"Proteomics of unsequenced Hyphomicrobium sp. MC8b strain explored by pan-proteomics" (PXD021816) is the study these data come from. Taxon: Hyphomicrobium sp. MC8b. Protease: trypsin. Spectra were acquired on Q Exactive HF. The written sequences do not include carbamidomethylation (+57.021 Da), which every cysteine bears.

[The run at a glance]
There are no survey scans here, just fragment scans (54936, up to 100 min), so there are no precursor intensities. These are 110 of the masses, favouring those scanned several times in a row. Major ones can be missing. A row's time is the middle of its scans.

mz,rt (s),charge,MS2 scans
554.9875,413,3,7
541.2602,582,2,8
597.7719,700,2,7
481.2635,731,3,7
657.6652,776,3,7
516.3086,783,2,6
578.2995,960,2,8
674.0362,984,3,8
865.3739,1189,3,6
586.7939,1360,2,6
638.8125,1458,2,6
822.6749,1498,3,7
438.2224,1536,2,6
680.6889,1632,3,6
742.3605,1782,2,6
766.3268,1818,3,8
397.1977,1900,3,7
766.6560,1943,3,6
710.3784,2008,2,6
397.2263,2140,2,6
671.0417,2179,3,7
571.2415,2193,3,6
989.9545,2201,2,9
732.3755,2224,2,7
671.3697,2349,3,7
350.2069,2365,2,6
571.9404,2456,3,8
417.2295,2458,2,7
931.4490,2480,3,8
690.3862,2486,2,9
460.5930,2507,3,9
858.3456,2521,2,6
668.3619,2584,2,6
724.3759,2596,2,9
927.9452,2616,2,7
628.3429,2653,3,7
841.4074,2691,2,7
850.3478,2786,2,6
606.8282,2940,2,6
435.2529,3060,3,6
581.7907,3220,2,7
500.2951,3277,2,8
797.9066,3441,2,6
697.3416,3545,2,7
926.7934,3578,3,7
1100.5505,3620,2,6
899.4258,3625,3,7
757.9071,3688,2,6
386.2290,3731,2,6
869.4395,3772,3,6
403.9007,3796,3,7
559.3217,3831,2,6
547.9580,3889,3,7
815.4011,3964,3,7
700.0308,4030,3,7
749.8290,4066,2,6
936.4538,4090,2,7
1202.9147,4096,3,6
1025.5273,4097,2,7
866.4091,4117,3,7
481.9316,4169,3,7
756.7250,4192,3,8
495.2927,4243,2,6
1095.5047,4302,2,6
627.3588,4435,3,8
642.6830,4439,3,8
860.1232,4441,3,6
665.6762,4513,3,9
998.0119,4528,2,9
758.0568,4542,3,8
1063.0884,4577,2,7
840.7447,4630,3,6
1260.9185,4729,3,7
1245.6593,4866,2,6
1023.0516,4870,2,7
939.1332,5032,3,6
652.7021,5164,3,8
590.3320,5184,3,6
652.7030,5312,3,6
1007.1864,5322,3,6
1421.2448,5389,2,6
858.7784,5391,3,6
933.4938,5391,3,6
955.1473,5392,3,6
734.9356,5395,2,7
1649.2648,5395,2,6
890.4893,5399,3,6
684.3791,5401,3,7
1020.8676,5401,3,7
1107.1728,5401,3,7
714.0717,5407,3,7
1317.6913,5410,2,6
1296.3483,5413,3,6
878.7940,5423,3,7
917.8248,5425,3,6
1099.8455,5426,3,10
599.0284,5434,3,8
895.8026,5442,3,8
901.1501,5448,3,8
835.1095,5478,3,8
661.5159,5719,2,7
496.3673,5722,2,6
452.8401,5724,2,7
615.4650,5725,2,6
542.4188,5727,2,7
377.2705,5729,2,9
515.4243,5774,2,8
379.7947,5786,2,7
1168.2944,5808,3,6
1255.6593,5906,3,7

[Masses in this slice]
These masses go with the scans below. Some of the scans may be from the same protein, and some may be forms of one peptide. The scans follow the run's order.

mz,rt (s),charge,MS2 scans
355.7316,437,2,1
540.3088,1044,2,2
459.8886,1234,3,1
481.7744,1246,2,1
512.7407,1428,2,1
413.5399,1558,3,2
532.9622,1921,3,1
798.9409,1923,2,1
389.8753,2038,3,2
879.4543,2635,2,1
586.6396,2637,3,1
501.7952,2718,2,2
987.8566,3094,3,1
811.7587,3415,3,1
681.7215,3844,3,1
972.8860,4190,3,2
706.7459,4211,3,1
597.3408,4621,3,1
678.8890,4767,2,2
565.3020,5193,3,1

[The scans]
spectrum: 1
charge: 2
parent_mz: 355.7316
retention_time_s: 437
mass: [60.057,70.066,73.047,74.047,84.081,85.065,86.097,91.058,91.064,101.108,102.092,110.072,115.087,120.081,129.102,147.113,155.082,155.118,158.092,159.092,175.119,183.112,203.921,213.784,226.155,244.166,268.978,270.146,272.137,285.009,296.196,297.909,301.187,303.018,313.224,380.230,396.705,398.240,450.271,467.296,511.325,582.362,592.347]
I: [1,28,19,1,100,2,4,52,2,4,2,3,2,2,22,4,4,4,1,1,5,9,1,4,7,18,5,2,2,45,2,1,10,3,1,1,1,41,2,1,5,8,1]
Candidate: KALPGPK
Conf.: 0.99
Also possible: none found
Protein: ATP-dependent Clp protease ATP-binding subunit ClpA (SAMN04488557_0959, A0A1I7N0T6, Hyphomicrobium facile)
Peak identities: 147.113 -> y1, 244.166 -> y2, 301.187 -> y3, 398.240 -> y4, 511.325 -> y5, 582.362 -> y6, 313.224 -> b3, 467.296 -> b5, 129.102 -> y1-H2O, 226.155 -> y2-H2O, 380.230 -> y4-H2O, 183.112 -> b2-NH3, 296.196 -> b3-NH3, 450.271 -> b5-NH3, 101.108 -> a1, 70.066 -> imm P, 84.081 -> imm K-NH3, 86.097 -> imm L/I

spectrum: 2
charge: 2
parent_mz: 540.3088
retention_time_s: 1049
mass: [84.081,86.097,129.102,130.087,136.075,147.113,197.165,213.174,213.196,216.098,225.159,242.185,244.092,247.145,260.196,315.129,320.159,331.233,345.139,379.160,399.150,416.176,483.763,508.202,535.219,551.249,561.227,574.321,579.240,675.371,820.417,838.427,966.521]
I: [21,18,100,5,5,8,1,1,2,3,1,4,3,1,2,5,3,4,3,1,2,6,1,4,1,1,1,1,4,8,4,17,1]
Candidate: IKYTNEAIK
Conf.: 0.99
Also possible: none found
Protein: ATP-dependent Clp protease ATP-binding subunit ClpA (SAMN04488557_0959, A0A1I7N0T6, Hyphomicrobium facile)
Peak identities: 147.113 -> y1, 260.196 -> y2, 331.233 -> y3, 574.321 -> y5, 675.371 -> y6, 838.427 -> y7, 966.521 -> y8, 483.763 -> y8(2+), 242.185 -> b2, 820.417 -> b7, 129.102 -> y1-H2O, 130.087 -> y1-NH3, 225.159 -> b2-NH3, 315.129 -> internal NEA, 345.139 -> internal TNE, 379.160 -> internal YTN, 416.176 -> internal TNEA, 508.202 -> internal YTNE, 84.081 -> imm K-NH3, 86.097 -> imm L/I, 136.075 -> imm Y

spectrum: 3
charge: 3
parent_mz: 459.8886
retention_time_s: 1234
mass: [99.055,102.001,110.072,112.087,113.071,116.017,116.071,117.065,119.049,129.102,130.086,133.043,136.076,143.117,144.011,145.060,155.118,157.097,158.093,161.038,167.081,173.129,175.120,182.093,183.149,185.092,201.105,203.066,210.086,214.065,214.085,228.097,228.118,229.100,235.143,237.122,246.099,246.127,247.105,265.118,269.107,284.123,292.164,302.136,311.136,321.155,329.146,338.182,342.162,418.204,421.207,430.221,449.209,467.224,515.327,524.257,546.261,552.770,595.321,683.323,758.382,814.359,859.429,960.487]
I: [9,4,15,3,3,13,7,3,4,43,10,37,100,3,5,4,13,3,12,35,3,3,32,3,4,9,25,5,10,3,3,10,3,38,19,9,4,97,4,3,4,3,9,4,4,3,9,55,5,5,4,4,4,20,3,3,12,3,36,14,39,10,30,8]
Candidate: CIGSTTYKEYR
Conf.: 0.99
Also possible: none found
Protein: ATP-dependent Clp protease ATP-binding subunit ClpA (SAMN04488557_0959, A0A1I7N0T6, Hyphomicrobium facile)
Peak identities: 175.120 -> y1, 338.182 -> y2, 467.224 -> y3, 595.321 -> y4, 758.382 -> y5, 859.429 -> y6, 430.221 -> y6(2+), 960.487 -> y7, 524.257 -> y8(2+), 552.770 -> y9(2+), 158.093 -> y1-NH3, 321.155 -> y2-NH3, 449.209 -> y3-H2O, 421.207 -> y6-H2O(2+), 133.043 -> a1, 246.127 -> a2, 117.065 -> internal GS-CO, 145.060 -> internal GS, 237.122 -> internal TY-CO, 247.105 -> internal TY-H2O, 265.118 -> internal TY, 292.164 -> internal YK, 112.087 -> imm R-NH3, 136.076 -> imm Y

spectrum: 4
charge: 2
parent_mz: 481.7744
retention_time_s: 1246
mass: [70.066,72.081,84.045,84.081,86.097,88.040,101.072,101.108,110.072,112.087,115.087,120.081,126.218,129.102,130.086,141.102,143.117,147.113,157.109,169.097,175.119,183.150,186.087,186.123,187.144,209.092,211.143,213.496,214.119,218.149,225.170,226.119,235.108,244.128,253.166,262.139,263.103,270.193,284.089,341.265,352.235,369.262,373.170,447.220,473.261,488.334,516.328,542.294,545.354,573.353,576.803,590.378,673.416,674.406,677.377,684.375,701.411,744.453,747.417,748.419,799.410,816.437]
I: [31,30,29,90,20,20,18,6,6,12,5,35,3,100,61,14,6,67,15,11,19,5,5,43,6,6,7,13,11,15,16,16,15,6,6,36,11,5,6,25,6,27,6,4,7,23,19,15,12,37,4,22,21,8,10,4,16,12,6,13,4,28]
Candidate: RLVFGQDK
Conf.: 0.99
Also possible: none found
Protein: ATP-dependent Clp protease ATP-binding subunit ClpA (SAMN04488557_0959, A0A1I7N0T6, Hyphomicrobium facile)
Peak identities: 147.113 -> y1, 262.139 -> y2, 447.220 -> y4, 270.193 -> b2, 369.262 -> b3, 516.328 -> b4, 573.353 -> b5, 701.411 -> b6, 816.437 -> b7, 129.102 -> y1-H2O, 130.086 -> y1-NH3, 244.128 -> y2-H2O, 373.170 -> y3-NH3, 253.166 -> b2-NH3, 352.235 -> b3-NH3, 799.410 -> b7-NH3, 341.265 -> a3, 488.334 -> a4, 545.354 -> a5, 673.416 -> a6, 473.261 -> p-NH3(2+), 72.081 -> imm V, 84.045 -> imm Q-NH3, 84.081 -> imm K-NH3, 86.097 -> imm L/I, 88.040 -> imm D, 101.072 -> imm Q, 101.108 -> imm K, 112.087 -> imm R-NH3, 120.081 -> imm F

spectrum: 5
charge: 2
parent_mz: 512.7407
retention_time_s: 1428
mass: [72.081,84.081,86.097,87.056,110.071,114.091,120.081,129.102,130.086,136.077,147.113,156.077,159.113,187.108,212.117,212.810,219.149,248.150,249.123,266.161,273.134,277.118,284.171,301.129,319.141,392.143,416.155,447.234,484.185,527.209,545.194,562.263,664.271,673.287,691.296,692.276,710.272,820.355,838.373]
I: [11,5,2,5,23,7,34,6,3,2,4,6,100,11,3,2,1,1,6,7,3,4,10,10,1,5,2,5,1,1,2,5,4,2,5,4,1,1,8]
Candidate: SVFEDYHK
Conf.: 0.99
Also possible: none found
Protein: ATP-dependent Clp protease ATP-binding subunit ClpA (SAMN04488557_0959, A0A1I7N0T6, Hyphomicrobium facile)
Peak identities: 147.113 -> y1, 284.171 -> y2, 447.234 -> y3, 562.263 -> y4, 691.296 -> y5, 838.373 -> y6, 187.108 -> b2, 129.102 -> y1-H2O, 130.086 -> y1-NH3, 266.161 -> y2-H2O, 673.287 -> y5-H2O, 820.355 -> y6-H2O, 159.113 -> a2, 249.123 -> internal FE-CO, 273.134 -> internal YH-CO, 277.118 -> internal FE, 301.129 -> internal YH, 392.143 -> internal FED, 416.155 -> internal DYH, 72.081 -> imm V, 84.081 -> imm K-NH3, 110.071 -> imm H, 120.081 -> imm F, 136.077 -> imm Y

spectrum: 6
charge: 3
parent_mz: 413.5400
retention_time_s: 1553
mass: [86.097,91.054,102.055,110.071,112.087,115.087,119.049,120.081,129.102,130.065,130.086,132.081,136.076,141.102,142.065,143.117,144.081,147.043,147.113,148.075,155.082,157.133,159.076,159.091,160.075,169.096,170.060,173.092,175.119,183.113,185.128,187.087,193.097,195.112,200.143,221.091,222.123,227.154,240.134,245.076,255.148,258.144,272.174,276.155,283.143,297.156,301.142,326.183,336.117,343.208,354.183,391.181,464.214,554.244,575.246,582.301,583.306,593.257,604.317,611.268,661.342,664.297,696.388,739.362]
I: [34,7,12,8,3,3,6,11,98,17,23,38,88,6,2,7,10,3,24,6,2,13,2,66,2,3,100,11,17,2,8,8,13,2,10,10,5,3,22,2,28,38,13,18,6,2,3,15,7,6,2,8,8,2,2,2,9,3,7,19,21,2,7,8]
Candidate: WLAEKGYDEK
Conf.: 0.99
Also possible: none found
Protein: ATP-dependent Clp protease ATP-binding subunit ClpA (SAMN04488557_0959, A0A1I7N0T6, Hyphomicrobium facile)
Peak identities: 147.113 -> y1, 276.155 -> y2, 391.181 -> y3, 554.244 -> y4, 611.268 -> y5, 739.362 -> y6, 129.102 -> y1-H2O, 130.086 -> y1-NH3, 258.144 -> y2-H2O, 187.087 -> y3-H2O(2+), 593.257 -> y5-H2O, 272.174 -> a2, 336.117 -> internal GYD, 464.214 -> internal KGYD, 86.097 -> imm L/I, 102.055 -> imm E, 136.076 -> imm Y, 159.091 -> imm W

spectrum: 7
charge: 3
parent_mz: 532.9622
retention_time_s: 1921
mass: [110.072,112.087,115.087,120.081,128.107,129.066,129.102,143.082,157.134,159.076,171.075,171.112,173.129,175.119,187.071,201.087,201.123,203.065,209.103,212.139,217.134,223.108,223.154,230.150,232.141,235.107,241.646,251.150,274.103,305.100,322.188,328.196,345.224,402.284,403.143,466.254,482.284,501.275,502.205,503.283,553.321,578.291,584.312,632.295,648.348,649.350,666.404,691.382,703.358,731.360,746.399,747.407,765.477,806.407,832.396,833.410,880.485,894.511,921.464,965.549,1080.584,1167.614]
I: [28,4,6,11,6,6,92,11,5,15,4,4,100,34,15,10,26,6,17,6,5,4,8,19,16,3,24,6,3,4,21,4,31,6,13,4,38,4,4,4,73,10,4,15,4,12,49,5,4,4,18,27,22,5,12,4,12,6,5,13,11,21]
Candidate: TVTKSDAEVIAHIGR
Conf.: 0.99
Also possible: none found
Protein: ATP-dependent Clp protease ATP-binding subunit ClpA (SAMN04488557_0959, A0A1I7N0T6, Hyphomicrobium facile)
Peak identities: 175.119 -> y1, 232.141 -> y2, 345.224 -> y3, 482.284 -> y4, 241.646 -> y4(2+), 553.321 -> y5, 666.404 -> y6, 765.477 -> y7, 894.511 -> y8, 965.549 -> y9, 1080.584 -> y10, 1167.614 -> y11, 584.312 -> y11(2+), 648.348 -> y12(2+), 466.254 -> y13(3+), 201.123 -> b2, 703.358 -> b7, 832.396 -> b8, 328.196 -> y3-NH3, 173.129 -> a2, 159.076 -> internal DA-CO, 171.112 -> internal IG, 187.071 -> internal DA, 201.087 -> internal AE, 203.065 -> internal SD, 209.103 -> internal AH, 212.139 -> internal TK-H2O, 223.154 -> internal HI-CO, 230.150 -> internal TK, 251.150 -> internal HI, 274.103 -> internal SDA, 322.188 -> internal IAH, 403.143 -> internal SDAE, 110.072 -> imm H, 112.087 -> imm R-NH3

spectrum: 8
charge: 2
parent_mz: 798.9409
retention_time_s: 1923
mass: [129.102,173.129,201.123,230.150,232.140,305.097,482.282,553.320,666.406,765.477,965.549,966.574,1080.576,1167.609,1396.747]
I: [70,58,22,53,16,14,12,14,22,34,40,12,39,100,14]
The same neutral mass as scan 7, at another charge and at about the same time. The peaks in common include scan 7's y2, y4, y5, y6, y7, y9, y10 and y11.
Candidate: TVTKSDAEVIAHIGR
Conf.: 0.99
Also possible: none found
Protein: ATP-dependent Clp protease ATP-binding subunit ClpA (SAMN04488557_0959, A0A1I7N0T6, Hyphomicrobium facile)
Peak identities: 232.140 -> y2, 482.282 -> y4, 553.320 -> y5, 666.406 -> y6, 765.477 -> y7, 965.549 -> y9, 1080.576 -> y10, 1167.609 -> y11, 1396.747 -> y13, 201.123 -> b2, 173.129 -> a2, 230.150 -> internal TK

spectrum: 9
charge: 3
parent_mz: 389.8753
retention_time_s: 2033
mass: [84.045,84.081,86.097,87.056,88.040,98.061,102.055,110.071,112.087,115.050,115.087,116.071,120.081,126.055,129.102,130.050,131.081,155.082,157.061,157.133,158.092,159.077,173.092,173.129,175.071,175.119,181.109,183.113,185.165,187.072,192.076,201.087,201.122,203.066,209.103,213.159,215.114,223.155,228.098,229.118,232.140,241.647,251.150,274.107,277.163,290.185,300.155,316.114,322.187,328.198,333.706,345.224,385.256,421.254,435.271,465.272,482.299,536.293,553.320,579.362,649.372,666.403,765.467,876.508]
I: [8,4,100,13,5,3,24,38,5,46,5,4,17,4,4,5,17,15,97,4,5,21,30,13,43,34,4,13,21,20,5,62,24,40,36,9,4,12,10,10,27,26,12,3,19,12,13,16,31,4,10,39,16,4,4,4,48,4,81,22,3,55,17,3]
Compared with scan 7, this peptide measures about 429.26 Da lighter. Shared peaks include scan 7's y1, y2, y3, y4(2+), y5, y6 and y7.
Candidate: SDAEVIAHIGR
Conf.: 0.99
Also possible: none found
Protein: ATP-dependent Clp protease ATP-binding subunit ClpA (SAMN04488557_0959, A0A1I7N0T6, Hyphomicrobium facile)
Peak identities: 175.119 -> y1, 232.140 -> y2, 345.224 -> y3, 241.647 -> y4(2+), 553.320 -> y5, 277.163 -> y5(2+), 666.403 -> y6, 333.706 -> y6(2+), 765.467 -> y7, 203.066 -> b2, 158.092 -> y1-NH3, 215.114 -> y2-NH3, 328.198 -> y3-NH3, 536.293 -> y5-NH3, 649.372 -> y6-NH3, 876.508 -> y8-H2O, 175.071 -> a2, 159.077 -> internal DA-CO, 173.092 -> internal AE-CO, 181.109 -> internal AH-CO, 185.165 -> internal VI-CO, 187.072 -> internal DA, 201.087 -> internal AE, 201.122 -> internal EV-CO, 209.103 -> internal AH, 213.159 -> internal VI, 223.155 -> internal HI-CO, 229.118 -> internal EV, 251.150 -> internal HI, 300.155 -> internal AEV, 316.114 -> internal DAE, 322.187 -> internal IAH, 421.254 -> internal VIAH, 435.271 -> internal IAHI, 84.045 -> imm E-H2O, 86.097 -> imm L/I, 88.040 -> imm D, 102.055 -> imm E, 110.071 -> imm H, 112.087 -> imm R-NH3

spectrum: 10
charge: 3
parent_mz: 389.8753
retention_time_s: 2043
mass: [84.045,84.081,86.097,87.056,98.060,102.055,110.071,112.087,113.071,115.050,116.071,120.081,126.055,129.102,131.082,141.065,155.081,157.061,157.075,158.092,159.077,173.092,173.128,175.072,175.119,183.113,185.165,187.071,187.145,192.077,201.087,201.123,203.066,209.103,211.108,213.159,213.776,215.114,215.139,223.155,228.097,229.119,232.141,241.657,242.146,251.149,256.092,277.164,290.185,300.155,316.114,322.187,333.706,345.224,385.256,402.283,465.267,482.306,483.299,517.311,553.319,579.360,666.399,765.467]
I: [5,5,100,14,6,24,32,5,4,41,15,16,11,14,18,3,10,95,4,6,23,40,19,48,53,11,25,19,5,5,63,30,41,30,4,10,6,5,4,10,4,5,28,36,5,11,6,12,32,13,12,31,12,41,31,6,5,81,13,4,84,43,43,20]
The same precursor as scan 9 and at about the same time. Recurring here: scan 9's y1, y2, y3, y5, y5(2+), y6, y6(2+) and y7.
Candidate: SDAEVIAHIGR
Conf.: 0.99
Also possible: none found
Protein: ATP-dependent Clp protease ATP-binding subunit ClpA (SAMN04488557_0959, A0A1I7N0T6, Hyphomicrobium facile)
Peak identities: 175.119 -> y1, 232.141 -> y2, 345.224 -> y3, 553.319 -> y5, 277.164 -> y5(2+), 666.399 -> y6, 333.706 -> y6(2+), 765.467 -> y7, 203.066 -> b2, 158.092 -> y1-NH3, 215.114 -> y2-NH3, 256.092 -> b3-H2O, 175.072 -> a2, 300.155 -> internal AEV, 316.114 -> internal DAE, 322.187 -> internal IAH, 84.045 -> imm E-H2O, 86.097 -> imm L/I, 102.055 -> imm E, 110.071 -> imm H, 112.087 -> imm R-NH3

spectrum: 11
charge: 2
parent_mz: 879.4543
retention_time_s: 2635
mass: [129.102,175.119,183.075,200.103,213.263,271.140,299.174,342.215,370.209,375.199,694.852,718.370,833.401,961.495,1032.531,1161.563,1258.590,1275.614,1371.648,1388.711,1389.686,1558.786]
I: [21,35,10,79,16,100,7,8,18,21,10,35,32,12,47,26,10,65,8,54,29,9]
Candidate: AQAVLNEAKDTIEAER
Conf.: 0.99
Also possible: none found
Peak identities: 175.119 -> y1, 375.199 -> y3, 718.370 -> y6, 833.401 -> y7, 961.495 -> y8, 1032.531 -> y9, 1161.563 -> y10, 1275.614 -> y11, 1388.711 -> y12, 694.852 -> y12(2+), 200.103 -> b2, 271.140 -> b3, 370.209 -> b4, 1258.590 -> y11-NH3, 183.075 -> b2-NH3, 342.215 -> a4

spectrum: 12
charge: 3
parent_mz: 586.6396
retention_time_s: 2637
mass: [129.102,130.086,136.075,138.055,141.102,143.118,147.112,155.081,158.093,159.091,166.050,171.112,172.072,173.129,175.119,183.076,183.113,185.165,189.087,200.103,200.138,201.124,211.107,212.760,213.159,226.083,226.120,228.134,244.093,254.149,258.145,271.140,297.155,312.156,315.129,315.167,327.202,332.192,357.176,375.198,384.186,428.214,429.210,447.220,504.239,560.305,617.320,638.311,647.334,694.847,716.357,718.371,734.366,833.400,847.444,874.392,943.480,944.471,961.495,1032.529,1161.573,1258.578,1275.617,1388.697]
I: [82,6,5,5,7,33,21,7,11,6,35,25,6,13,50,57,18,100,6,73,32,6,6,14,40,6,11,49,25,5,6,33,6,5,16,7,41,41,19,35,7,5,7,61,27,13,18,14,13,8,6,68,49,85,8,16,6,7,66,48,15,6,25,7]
The same neutral mass as scan 11, in a different charge state and at about the same time. The peaks in common include scan 11's y6, y7, y8, y9, y10, y11, y12 and y12(2+).
Candidate: AQAVLNEAKDTIEAER
Conf.: 0.99
Also possible: none found
Peak identities: 175.119 -> y1, 375.198 -> y3, 504.239 -> y4, 617.320 -> y5, 718.371 -> y6, 833.400 -> y7, 961.495 -> y8, 1032.529 -> y9, 1161.573 -> y10, 1275.617 -> y11, 638.311 -> y11(2+), 1388.697 -> y12, 694.847 -> y12(2+), 200.103 -> b2, 271.140 -> b3, 158.093 -> y1-NH3, 943.480 -> y8-H2O, 944.471 -> y8-NH3, 1258.578 -> y11-NH3, 183.076 -> b2-NH3, 143.118 -> internal AV-CO, 171.112 -> internal AV, 185.165 -> internal VL-CO, 200.138 -> internal AK, 213.159 -> internal VL, 226.083 -> internal NE-H2O, 228.134 -> internal LN, 244.093 -> internal NE, 315.129 -> internal NEA, 315.167 -> internal AKD, 327.202 -> internal VLN, 357.176 -> internal LNE, 428.214 -> internal LNEA

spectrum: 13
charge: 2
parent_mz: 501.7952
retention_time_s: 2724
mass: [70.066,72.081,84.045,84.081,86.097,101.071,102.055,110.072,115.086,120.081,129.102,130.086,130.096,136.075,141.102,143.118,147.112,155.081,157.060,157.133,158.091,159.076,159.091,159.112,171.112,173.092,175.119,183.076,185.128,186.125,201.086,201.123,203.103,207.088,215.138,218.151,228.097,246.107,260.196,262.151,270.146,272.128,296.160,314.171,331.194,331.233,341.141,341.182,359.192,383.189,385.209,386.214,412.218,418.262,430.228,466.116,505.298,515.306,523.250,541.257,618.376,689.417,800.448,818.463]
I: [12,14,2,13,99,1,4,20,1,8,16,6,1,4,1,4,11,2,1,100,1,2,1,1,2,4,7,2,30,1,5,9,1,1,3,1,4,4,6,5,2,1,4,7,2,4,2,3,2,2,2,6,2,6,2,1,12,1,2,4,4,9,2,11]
Candidate: AIEALSSAIK
Conf.: 0.99
Also possible: none found
Protein: ATP-dependent Clp protease ATP-binding subunit ClpA (SAMN04488557_0959, A0A1I7N0T6, Hyphomicrobium facile)
Peak identities: 147.112 -> y1, 260.196 -> y2, 331.233 -> y3, 418.262 -> y4, 505.298 -> y5, 618.376 -> y6, 689.417 -> y7, 818.463 -> y8, 185.128 -> b2, 314.171 -> b3, 385.209 -> b4, 129.102 -> y1-H2O, 130.086 -> y1-NH3, 800.448 -> y8-H2O, 296.160 -> b3-H2O, 157.133 -> a2, 159.076 -> internal SA, 173.092 -> internal EA-CO, 183.076 -> internal EA-H2O, 201.086 -> internal EA, 201.123 -> internal LS, 228.097 -> internal SSA-H2O, 246.107 -> internal SSA, 359.192 -> internal ALSS, 84.045 -> imm E-H2O, 84.081 -> imm K-NH3, 86.097 -> imm L/I, 102.055 -> imm E

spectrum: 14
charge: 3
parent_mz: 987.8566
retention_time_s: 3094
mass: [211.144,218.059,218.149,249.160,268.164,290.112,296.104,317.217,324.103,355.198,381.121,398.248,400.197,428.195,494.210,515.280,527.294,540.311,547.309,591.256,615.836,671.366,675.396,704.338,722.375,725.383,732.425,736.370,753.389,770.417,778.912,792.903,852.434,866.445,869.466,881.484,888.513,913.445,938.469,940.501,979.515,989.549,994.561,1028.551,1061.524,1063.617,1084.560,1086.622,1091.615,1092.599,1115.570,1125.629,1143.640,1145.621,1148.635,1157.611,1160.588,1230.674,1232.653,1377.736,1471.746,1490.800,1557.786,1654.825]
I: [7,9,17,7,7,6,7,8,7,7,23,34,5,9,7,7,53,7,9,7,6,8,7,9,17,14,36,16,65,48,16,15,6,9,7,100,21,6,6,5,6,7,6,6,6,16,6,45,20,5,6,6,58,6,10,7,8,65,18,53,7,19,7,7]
Candidate: AGLREPEKPIGCYLFSGPTGVGKTEVAK
Conf.: 0.99
Also possible: none found
Protein: ATP-dependent Clp protease ATP-binding subunit ClpA (SAMN04488557_0959, A0A1I7N0T6, Hyphomicrobium facile)
Peak identities: 218.149 -> y2, 317.217 -> y3, 547.309 -> y5, 675.396 -> y6, 732.425 -> y7, 888.513 -> y9, 989.549 -> y10, 1086.622 -> y11, 1143.640 -> y12, 1230.674 -> y13, 615.836 -> y13(2+), 1377.736 -> y14, 1490.800 -> y15, 398.248 -> b4, 527.294 -> b5, 753.389 -> b7, 881.484 -> b8, 1091.615 -> b10, 1148.635 -> b11, 1471.746 -> b13, 736.370 -> b13(2+), 792.903 -> b14(2+), 866.445 -> b15(2+), 938.469 -> b17(2+), 1115.570 -> b21(2+), 1125.629 -> y12-H2O, 1160.588 -> y22-H2O(2+), 1063.617 -> a10, 211.144 -> internal PI, 218.059 -> internal GC, 268.164 -> internal PIG, 296.104 -> internal CY-CO, 324.103 -> internal CY, 355.198 -> internal PEK, 381.121 -> internal GCY, 428.195 -> internal PIGC, 540.311 -> internal PTGVGK, 591.256 -> internal PIGCY, 704.338 -> internal PIGCYL

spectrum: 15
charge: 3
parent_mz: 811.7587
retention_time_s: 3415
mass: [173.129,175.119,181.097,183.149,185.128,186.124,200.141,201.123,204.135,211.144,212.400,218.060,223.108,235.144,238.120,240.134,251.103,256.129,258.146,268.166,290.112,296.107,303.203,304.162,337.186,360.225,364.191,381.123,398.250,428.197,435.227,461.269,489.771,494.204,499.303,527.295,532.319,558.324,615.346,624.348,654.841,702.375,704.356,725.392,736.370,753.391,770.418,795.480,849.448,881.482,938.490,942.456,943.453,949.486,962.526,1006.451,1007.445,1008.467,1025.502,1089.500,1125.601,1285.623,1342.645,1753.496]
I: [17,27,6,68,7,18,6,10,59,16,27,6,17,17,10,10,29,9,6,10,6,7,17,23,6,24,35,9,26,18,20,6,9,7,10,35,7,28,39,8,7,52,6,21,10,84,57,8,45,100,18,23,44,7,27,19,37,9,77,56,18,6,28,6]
Compared with scan 14, the neutral mass is about 528.29 Da lighter. Recurring here: that scan's b4, b5, b7, b8 and b13(2+). Moved by the same mass: that scan's y7 to 204.135 (y2 here), y9 to 360.225 (y4 here), y11 to 558.324 (y6 here), y12 to 615.346 (y7 here), y13 to 702.375 (y8 here).
Candidate: AGLREPEKPIGCYLFSGPTGVGK
Conf.: 0.99
Also possible: none found
Protein: ATP-dependent Clp protease ATP-binding subunit ClpA (SAMN04488557_0959, A0A1I7N0T6, Hyphomicrobium facile)
Peak identities: 204.135 -> y2, 303.203 -> y3, 360.225 -> y4, 461.269 -> y5, 558.324 -> y6, 615.346 -> y7, 702.375 -> y8, 849.448 -> y9, 962.526 -> y10, 1125.601 -> y11, 1285.623 -> y12, 1342.645 -> y13, 398.250 -> b4, 527.295 -> b5, 624.348 -> b6, 753.391 -> b7, 881.482 -> b8, 489.771 -> b9(2+), 654.841 -> b12(2+), 736.370 -> b13(2+), 186.124 -> y2-H2O, 304.162 -> b6-NH3(2+), 725.392 -> a7, 183.149 -> internal PI-CO, 211.144 -> internal PI, 218.060 -> internal GC, 238.120 -> internal GPT-H2O, 240.134 -> internal EK-H2O, 256.129 -> internal GPT, 258.146 -> internal EK, 268.166 -> internal PIG, 381.123 -> internal GCY, 428.197 -> internal PIGC, 494.204 -> internal IGCY

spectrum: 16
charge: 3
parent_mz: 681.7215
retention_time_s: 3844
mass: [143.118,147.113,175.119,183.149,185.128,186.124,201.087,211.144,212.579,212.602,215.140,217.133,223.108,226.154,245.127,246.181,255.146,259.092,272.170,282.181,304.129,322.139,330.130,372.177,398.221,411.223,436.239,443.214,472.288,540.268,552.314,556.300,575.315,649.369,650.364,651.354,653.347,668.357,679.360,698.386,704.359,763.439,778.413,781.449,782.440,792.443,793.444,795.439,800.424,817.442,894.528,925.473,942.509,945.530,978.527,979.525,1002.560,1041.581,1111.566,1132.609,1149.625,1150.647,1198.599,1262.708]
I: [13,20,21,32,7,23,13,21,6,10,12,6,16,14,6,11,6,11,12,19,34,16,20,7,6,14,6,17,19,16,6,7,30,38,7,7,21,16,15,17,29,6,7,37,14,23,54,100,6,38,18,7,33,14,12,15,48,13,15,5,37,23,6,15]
Candidate: KPLAEELLFGKLENGGTVK
Conf.: 0.99
Also possible: none found
Protein: ATP-dependent Clp protease ATP-binding subunit ClpA (SAMN04488557_0959, A0A1I7N0T6, Hyphomicrobium facile)
Peak identities: 147.113 -> y1, 246.181 -> y2, 575.315 -> y6, 704.359 -> y7, 817.442 -> y8, 945.530 -> y9, 1002.560 -> y10, 1149.625 -> y11, 1262.708 -> y12, 226.154 -> b2, 668.357 -> b6, 781.449 -> b7, 894.528 -> b8, 800.424 -> y8-NH3, 1132.609 -> y11-NH3, 763.439 -> b7-H2O, 282.181 -> internal PLA, 330.130 -> internal AEE, 372.177 -> internal EEL, 411.223 -> internal PLAE, 443.214 -> internal LAEE, 540.268 -> internal PLAEE, 653.347 -> internal PLAEEL

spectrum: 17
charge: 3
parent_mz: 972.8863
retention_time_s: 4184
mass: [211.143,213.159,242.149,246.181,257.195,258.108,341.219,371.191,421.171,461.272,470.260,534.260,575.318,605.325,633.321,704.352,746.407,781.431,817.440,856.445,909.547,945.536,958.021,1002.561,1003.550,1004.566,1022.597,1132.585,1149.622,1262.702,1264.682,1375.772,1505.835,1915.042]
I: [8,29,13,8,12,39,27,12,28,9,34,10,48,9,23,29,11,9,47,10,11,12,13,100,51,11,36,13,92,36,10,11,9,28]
Relative to scan 16, this peptide measures about 873.49 Da heavier. Shared peaks include scan 16's y2, y6, y7, y8, y9, y10, y11 and y12.
Candidate: VIQEYIKKPLAEELLFGKLENGGTVK
Conf.: 0.99
Also possible: none found
Protein: ATP-dependent Clp protease ATP-binding subunit ClpA (SAMN04488557_0959, A0A1I7N0T6, Hyphomicrobium facile)
Peak identities: 246.181 -> y2, 461.272 -> y5, 575.318 -> y6, 704.352 -> y7, 817.440 -> y8, 945.536 -> y9, 1002.561 -> y10, 1149.622 -> y11, 1262.702 -> y12, 1375.772 -> y13, 1915.042 -> y18, 958.021 -> y18(2+), 213.159 -> b2, 341.219 -> b3, 470.260 -> b4, 633.321 -> b5, 746.407 -> b6, 1132.585 -> y11-NH3, 605.325 -> a5, 211.143 -> internal PL, 242.149 -> internal IQ, 257.195 -> internal KK, 258.108 -> internal QE, 371.191 -> internal IQE, 421.171 -> internal QEY

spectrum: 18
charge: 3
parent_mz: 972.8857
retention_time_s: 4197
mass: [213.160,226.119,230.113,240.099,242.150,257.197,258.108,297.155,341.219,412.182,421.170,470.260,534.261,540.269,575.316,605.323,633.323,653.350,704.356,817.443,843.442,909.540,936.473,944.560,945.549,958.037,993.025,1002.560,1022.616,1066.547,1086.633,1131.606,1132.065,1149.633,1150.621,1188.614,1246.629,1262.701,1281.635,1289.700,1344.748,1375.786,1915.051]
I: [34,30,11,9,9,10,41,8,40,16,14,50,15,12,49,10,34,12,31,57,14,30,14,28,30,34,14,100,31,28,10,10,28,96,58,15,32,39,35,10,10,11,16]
Same precursor as scan 17 and at about the same time. Shared peaks include that scan's y7, y8, y9, y10, y11, y12, y13 and y18.
Candidate: VIQEYIKKPLAEELLFGKLENGGTVK
Conf.: 0.99
Also possible: none found
Protein: ATP-dependent Clp protease ATP-binding subunit ClpA (SAMN04488557_0959, A0A1I7N0T6, Hyphomicrobium facile)
Peak identities: 575.316 -> y6, 704.356 -> y7, 817.443 -> y8, 945.549 -> y9, 1002.560 -> y10, 1149.633 -> y11, 1262.701 -> y12, 1375.786 -> y13, 1915.051 -> y18, 213.160 -> b2, 341.219 -> b3, 470.260 -> b4, 633.323 -> b5, 958.037 -> b16(2+), 1131.606 -> y11-H2O, 230.113 -> internal QE-CO, 240.099 -> internal QE-H2O, 242.150 -> internal IQ, 257.197 -> internal KK, 258.108 -> internal QE, 421.170 -> internal QEY, 540.269 -> internal PLAEE, 653.350 -> internal PLAEEL

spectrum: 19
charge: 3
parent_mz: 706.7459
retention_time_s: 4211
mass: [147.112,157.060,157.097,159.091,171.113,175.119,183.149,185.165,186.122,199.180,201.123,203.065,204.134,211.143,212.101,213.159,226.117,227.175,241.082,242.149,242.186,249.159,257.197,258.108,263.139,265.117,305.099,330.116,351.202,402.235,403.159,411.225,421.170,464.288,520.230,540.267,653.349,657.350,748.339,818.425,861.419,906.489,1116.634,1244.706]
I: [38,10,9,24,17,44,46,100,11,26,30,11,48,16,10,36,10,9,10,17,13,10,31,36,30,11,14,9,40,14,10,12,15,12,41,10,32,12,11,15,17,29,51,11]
Compared with scan 18, the neutral mass is about 798.42 Da lighter. Shared peaks include scan 18's b2. Shifted by that mass: that scan's y10 to 204.134 (y2 here), y12 to 464.288 (y4 here), y18 to 1116.634 (y10 here).
Candidate: VIQEYIKKPLAEELLFGK
Conf.: 0.90
Also possible: none found
Protein: ATP-dependent Clp protease ATP-binding subunit ClpA (SAMN04488557_0959, A0A1I7N0T6, Hyphomicrobium facile)
Peak identities: 147.112 -> y1, 204.134 -> y2, 351.202 -> y3, 464.288 -> y4, 906.489 -> y8, 1116.634 -> y10, 213.159 -> b2, 186.122 -> y2-H2O, 818.425 -> y7-NH3, 185.165 -> a2, 403.159 -> internal QEY-H2O, 411.225 -> internal PLAE, 421.170 -> internal QEY, 540.267 -> internal PLAEE, 653.349 -> internal PLAEEL

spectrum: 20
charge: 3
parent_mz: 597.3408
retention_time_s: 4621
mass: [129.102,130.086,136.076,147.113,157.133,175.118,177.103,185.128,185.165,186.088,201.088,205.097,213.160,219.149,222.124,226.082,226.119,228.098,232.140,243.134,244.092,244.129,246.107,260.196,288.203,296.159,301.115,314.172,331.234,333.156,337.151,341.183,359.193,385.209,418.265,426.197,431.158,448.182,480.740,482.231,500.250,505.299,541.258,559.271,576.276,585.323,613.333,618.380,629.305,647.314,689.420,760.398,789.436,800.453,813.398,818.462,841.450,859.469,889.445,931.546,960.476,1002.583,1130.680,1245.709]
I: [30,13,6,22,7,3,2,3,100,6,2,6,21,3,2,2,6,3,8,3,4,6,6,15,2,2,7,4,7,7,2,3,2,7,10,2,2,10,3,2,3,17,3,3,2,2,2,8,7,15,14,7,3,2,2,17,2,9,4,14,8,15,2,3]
Compared with scan 13, the neutral mass is about 787.42 Da heavier. Recurring here: that scan's y1, y2, y3, y4, y5, y6, y7 and y8.
Candidate: LVFGQDKAIEALSSAIK
Conf.: 0.99
Also possible: none found
Protein: ATP-dependent Clp protease ATP-binding subunit ClpA (SAMN04488557_0959, A0A1I7N0T6, Hyphomicrobium facile)
Peak identities: 147.113 -> y1, 260.196 -> y2, 331.234 -> y3, 418.265 -> y4, 505.299 -> y5, 618.380 -> y6, 689.420 -> y7, 818.462 -> y8, 931.546 -> y9, 1002.583 -> y10, 1130.680 -> y11, 1245.709 -> y12, 789.436 -> y15(2+), 213.160 -> b2, 859.469 -> b8, 129.102 -> y1-H2O, 130.086 -> y1-NH3, 800.453 -> y8-H2O, 841.450 -> b8-H2O, 185.165 -> a2, 157.133 -> internal AI-CO, 177.103 -> internal FG-CO, 185.128 -> internal AI, 186.088 -> internal GQ, 201.088 -> internal EA, 205.097 -> internal FG, 228.098 -> internal SSA-H2O, 243.134 -> internal IE, 244.092 -> internal QD, 244.129 -> internal DK, 246.107 -> internal SSA, 296.159 -> internal AIE-H2O, 301.115 -> internal GQD, 314.172 -> internal AIE, 333.156 -> internal FGQ, 359.193 -> internal ALSS, 385.209 -> internal AIEA, 448.182 -> internal FGQD

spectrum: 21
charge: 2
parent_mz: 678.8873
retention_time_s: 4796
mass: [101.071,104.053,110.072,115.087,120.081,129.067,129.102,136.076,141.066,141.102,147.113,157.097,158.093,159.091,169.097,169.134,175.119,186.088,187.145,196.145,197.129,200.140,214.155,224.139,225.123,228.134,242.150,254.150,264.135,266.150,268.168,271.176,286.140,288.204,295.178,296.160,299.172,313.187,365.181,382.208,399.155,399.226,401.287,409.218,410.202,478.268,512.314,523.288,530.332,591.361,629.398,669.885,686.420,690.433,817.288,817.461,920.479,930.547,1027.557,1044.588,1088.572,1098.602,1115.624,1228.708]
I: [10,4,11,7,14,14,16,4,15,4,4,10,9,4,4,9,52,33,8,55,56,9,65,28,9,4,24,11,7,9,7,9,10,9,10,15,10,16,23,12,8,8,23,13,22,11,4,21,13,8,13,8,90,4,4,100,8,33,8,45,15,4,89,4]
Candidate: QLANLMGVELLR
Conf.: 0.99
Also possible: none found
Protein: ATP-dependent Clp protease ATP-binding subunit ClpA (SAMN04488557_0959, A0A1I7N0T6, Hyphomicrobium facile)
Peak identities: 175.119 -> y1, 288.204 -> y2, 401.287 -> y3, 530.332 -> y4, 629.398 -> y5, 686.420 -> y6, 817.461 -> y7, 930.547 -> y8, 1044.588 -> y9, 1115.624 -> y10, 1228.708 -> y11, 242.150 -> b2, 313.187 -> b3, 158.093 -> y1-NH3, 271.176 -> y2-NH3, 512.314 -> y4-H2O, 1027.557 -> y9-NH3, 1098.602 -> y10-NH3, 224.139 -> b2-H2O, 225.123 -> b2-NH3, 295.178 -> b3-H2O, 296.160 -> b3-NH3, 409.218 -> b4-H2O, 410.202 -> b4-NH3, 523.288 -> b5-NH3, 101.071 -> a1, 214.155 -> a2, 669.885 -> p-H2O(2+), 129.102 -> internal GV-CO, 157.097 -> internal GV, 186.088 -> internal AN, 200.140 -> internal NL-CO, 228.134 -> internal NL, 286.140 -> internal GVE, 299.172 -> internal LAN, 399.226 -> internal GVEL, 104.053 -> imm M

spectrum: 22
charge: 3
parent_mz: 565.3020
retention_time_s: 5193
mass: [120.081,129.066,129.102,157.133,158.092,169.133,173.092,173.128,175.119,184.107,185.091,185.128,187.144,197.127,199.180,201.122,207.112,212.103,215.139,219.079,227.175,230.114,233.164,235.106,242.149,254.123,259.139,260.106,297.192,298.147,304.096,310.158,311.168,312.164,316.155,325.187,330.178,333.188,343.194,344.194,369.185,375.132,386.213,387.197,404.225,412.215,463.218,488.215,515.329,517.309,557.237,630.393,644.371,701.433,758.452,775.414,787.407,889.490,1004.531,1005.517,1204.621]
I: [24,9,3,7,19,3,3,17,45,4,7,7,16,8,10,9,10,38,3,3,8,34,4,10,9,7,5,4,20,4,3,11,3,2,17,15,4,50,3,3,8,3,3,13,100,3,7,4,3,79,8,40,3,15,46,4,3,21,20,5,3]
Candidate: GATIFALDM(ox)GALLAGTR
Conf.: 0.99
Also possible: none found
Protein: ATP-dependent Clp protease ATP-binding subunit ClpA (SAMN04488557_0959, A0A1I7N0T6, Hyphomicrobium facile)
Peak identities: 175.119 -> y1, 333.188 -> y3, 404.225 -> y4, 517.309 -> y5, 630.393 -> y6, 701.433 -> y7, 758.452 -> y8, 129.066 -> b2, 230.114 -> b3, 343.194 -> b4, 158.092 -> y1-NH3, 259.139 -> y2-NH3, 386.213 -> y4-H2O, 387.197 -> y4-NH3, 212.103 -> b3-H2O, 325.187 -> b4-H2O, 157.133 -> internal AL-CO, 173.092 -> internal AT, 185.128 -> internal AL, 187.144 -> internal TI-CO, 197.127 -> internal TI-H2O, 199.180 -> internal LL-CO, 215.139 -> internal TI, 227.175 -> internal LL, 242.149 -> internal GAL, 120.081 -> imm F

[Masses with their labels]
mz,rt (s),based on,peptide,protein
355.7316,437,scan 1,KALPGPK,ATP-dependent Clp protease ATP-binding subunit ClpA (A0A1I7N0T6)
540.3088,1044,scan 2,IKYTNEAIK,ATP-dependent Clp protease ATP-binding subunit ClpA (A0A1I7N0T6)
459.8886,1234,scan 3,CIGSTTYKEYR,ATP-dependent Clp protease ATP-binding subunit ClpA (A0A1I7N0T6)
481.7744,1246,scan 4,RLVFGQDK,ATP-dependent Clp protease ATP-binding subunit ClpA (A0A1I7N0T6)
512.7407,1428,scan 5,SVFEDYHK,ATP-dependent Clp protease ATP-binding subunit ClpA (A0A1I7N0T6)
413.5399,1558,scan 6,WLAEKGYDEK,ATP-dependent Clp protease ATP-binding subunit ClpA (A0A1I7N0T6)
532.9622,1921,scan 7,TVTKSDAEVIAHIGR,ATP-dependent Clp protease ATP-binding subunit ClpA (A0A1I7N0T6)
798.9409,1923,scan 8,TVTKSDAEVIAHIGR,ATP-dependent Clp protease ATP-binding subunit ClpA (A0A1I7N0T6)
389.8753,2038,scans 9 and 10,SDAEVIAHIGR,ATP-dependent Clp protease ATP-binding subunit ClpA (A0A1I7N0T6)
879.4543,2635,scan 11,AQAVLNEAKDTIEAER,-
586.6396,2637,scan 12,AQAVLNEAKDTIEAER,-
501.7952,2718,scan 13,AIEALSSAIK,ATP-dependent Clp protease ATP-binding subunit ClpA (A0A1I7N0T6)
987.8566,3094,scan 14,AGLREPEKPIGCYLFSGPTGVGKTEVAK,ATP-dependent Clp protease ATP-binding subunit ClpA (A0A1I7N0T6)
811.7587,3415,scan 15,AGLREPEKPIGCYLFSGPTGVGK,ATP-dependent Clp protease ATP-binding subunit ClpA (A0A1I7N0T6)
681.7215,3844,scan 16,KPLAEELLFGKLENGGTVK,ATP-dependent Clp protease ATP-binding subunit ClpA (A0A1I7N0T6)
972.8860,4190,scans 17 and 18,VIQEYIKKPLAEELLFGKLENGGTVK,ATP-dependent Clp protease ATP-binding subunit ClpA (A0A1I7N0T6)
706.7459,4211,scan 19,VIQEYIKKPLAEELLFGK,ATP-dependent Clp protease ATP-binding subunit ClpA (A0A1I7N0T6)
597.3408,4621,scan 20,LVFGQDKAIEALSSAIK,ATP-dependent Clp protease ATP-binding subunit ClpA (A0A1I7N0T6)
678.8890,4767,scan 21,QLANLMGVELLR,ATP-dependent Clp protease ATP-binding subunit ClpA (A0A1I7N0T6)
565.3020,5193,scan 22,GATIFALDM(ox)GALLAGTR,ATP-dependent Clp protease ATP-binding subunit ClpA (A0A1I7N0T6)

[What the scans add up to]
- Scans 1, 2, 3, 4, 5, 6, 7, 8, 9, 10, 13, 14, 15, 16, 17, 18, 19, 20, 21 and 22: 17 peptides of ATP-dependent Clp protease ATP-binding subunit ClpA (SAMN04488557_0959, A0A1I7N0T6, Hyphomicrobium facile). These scans cover residues 249-265, 325-335, 370-386, 447-461, 465-482, 486-525, 696-705, 714-739 and 790-796 of its 818 residues.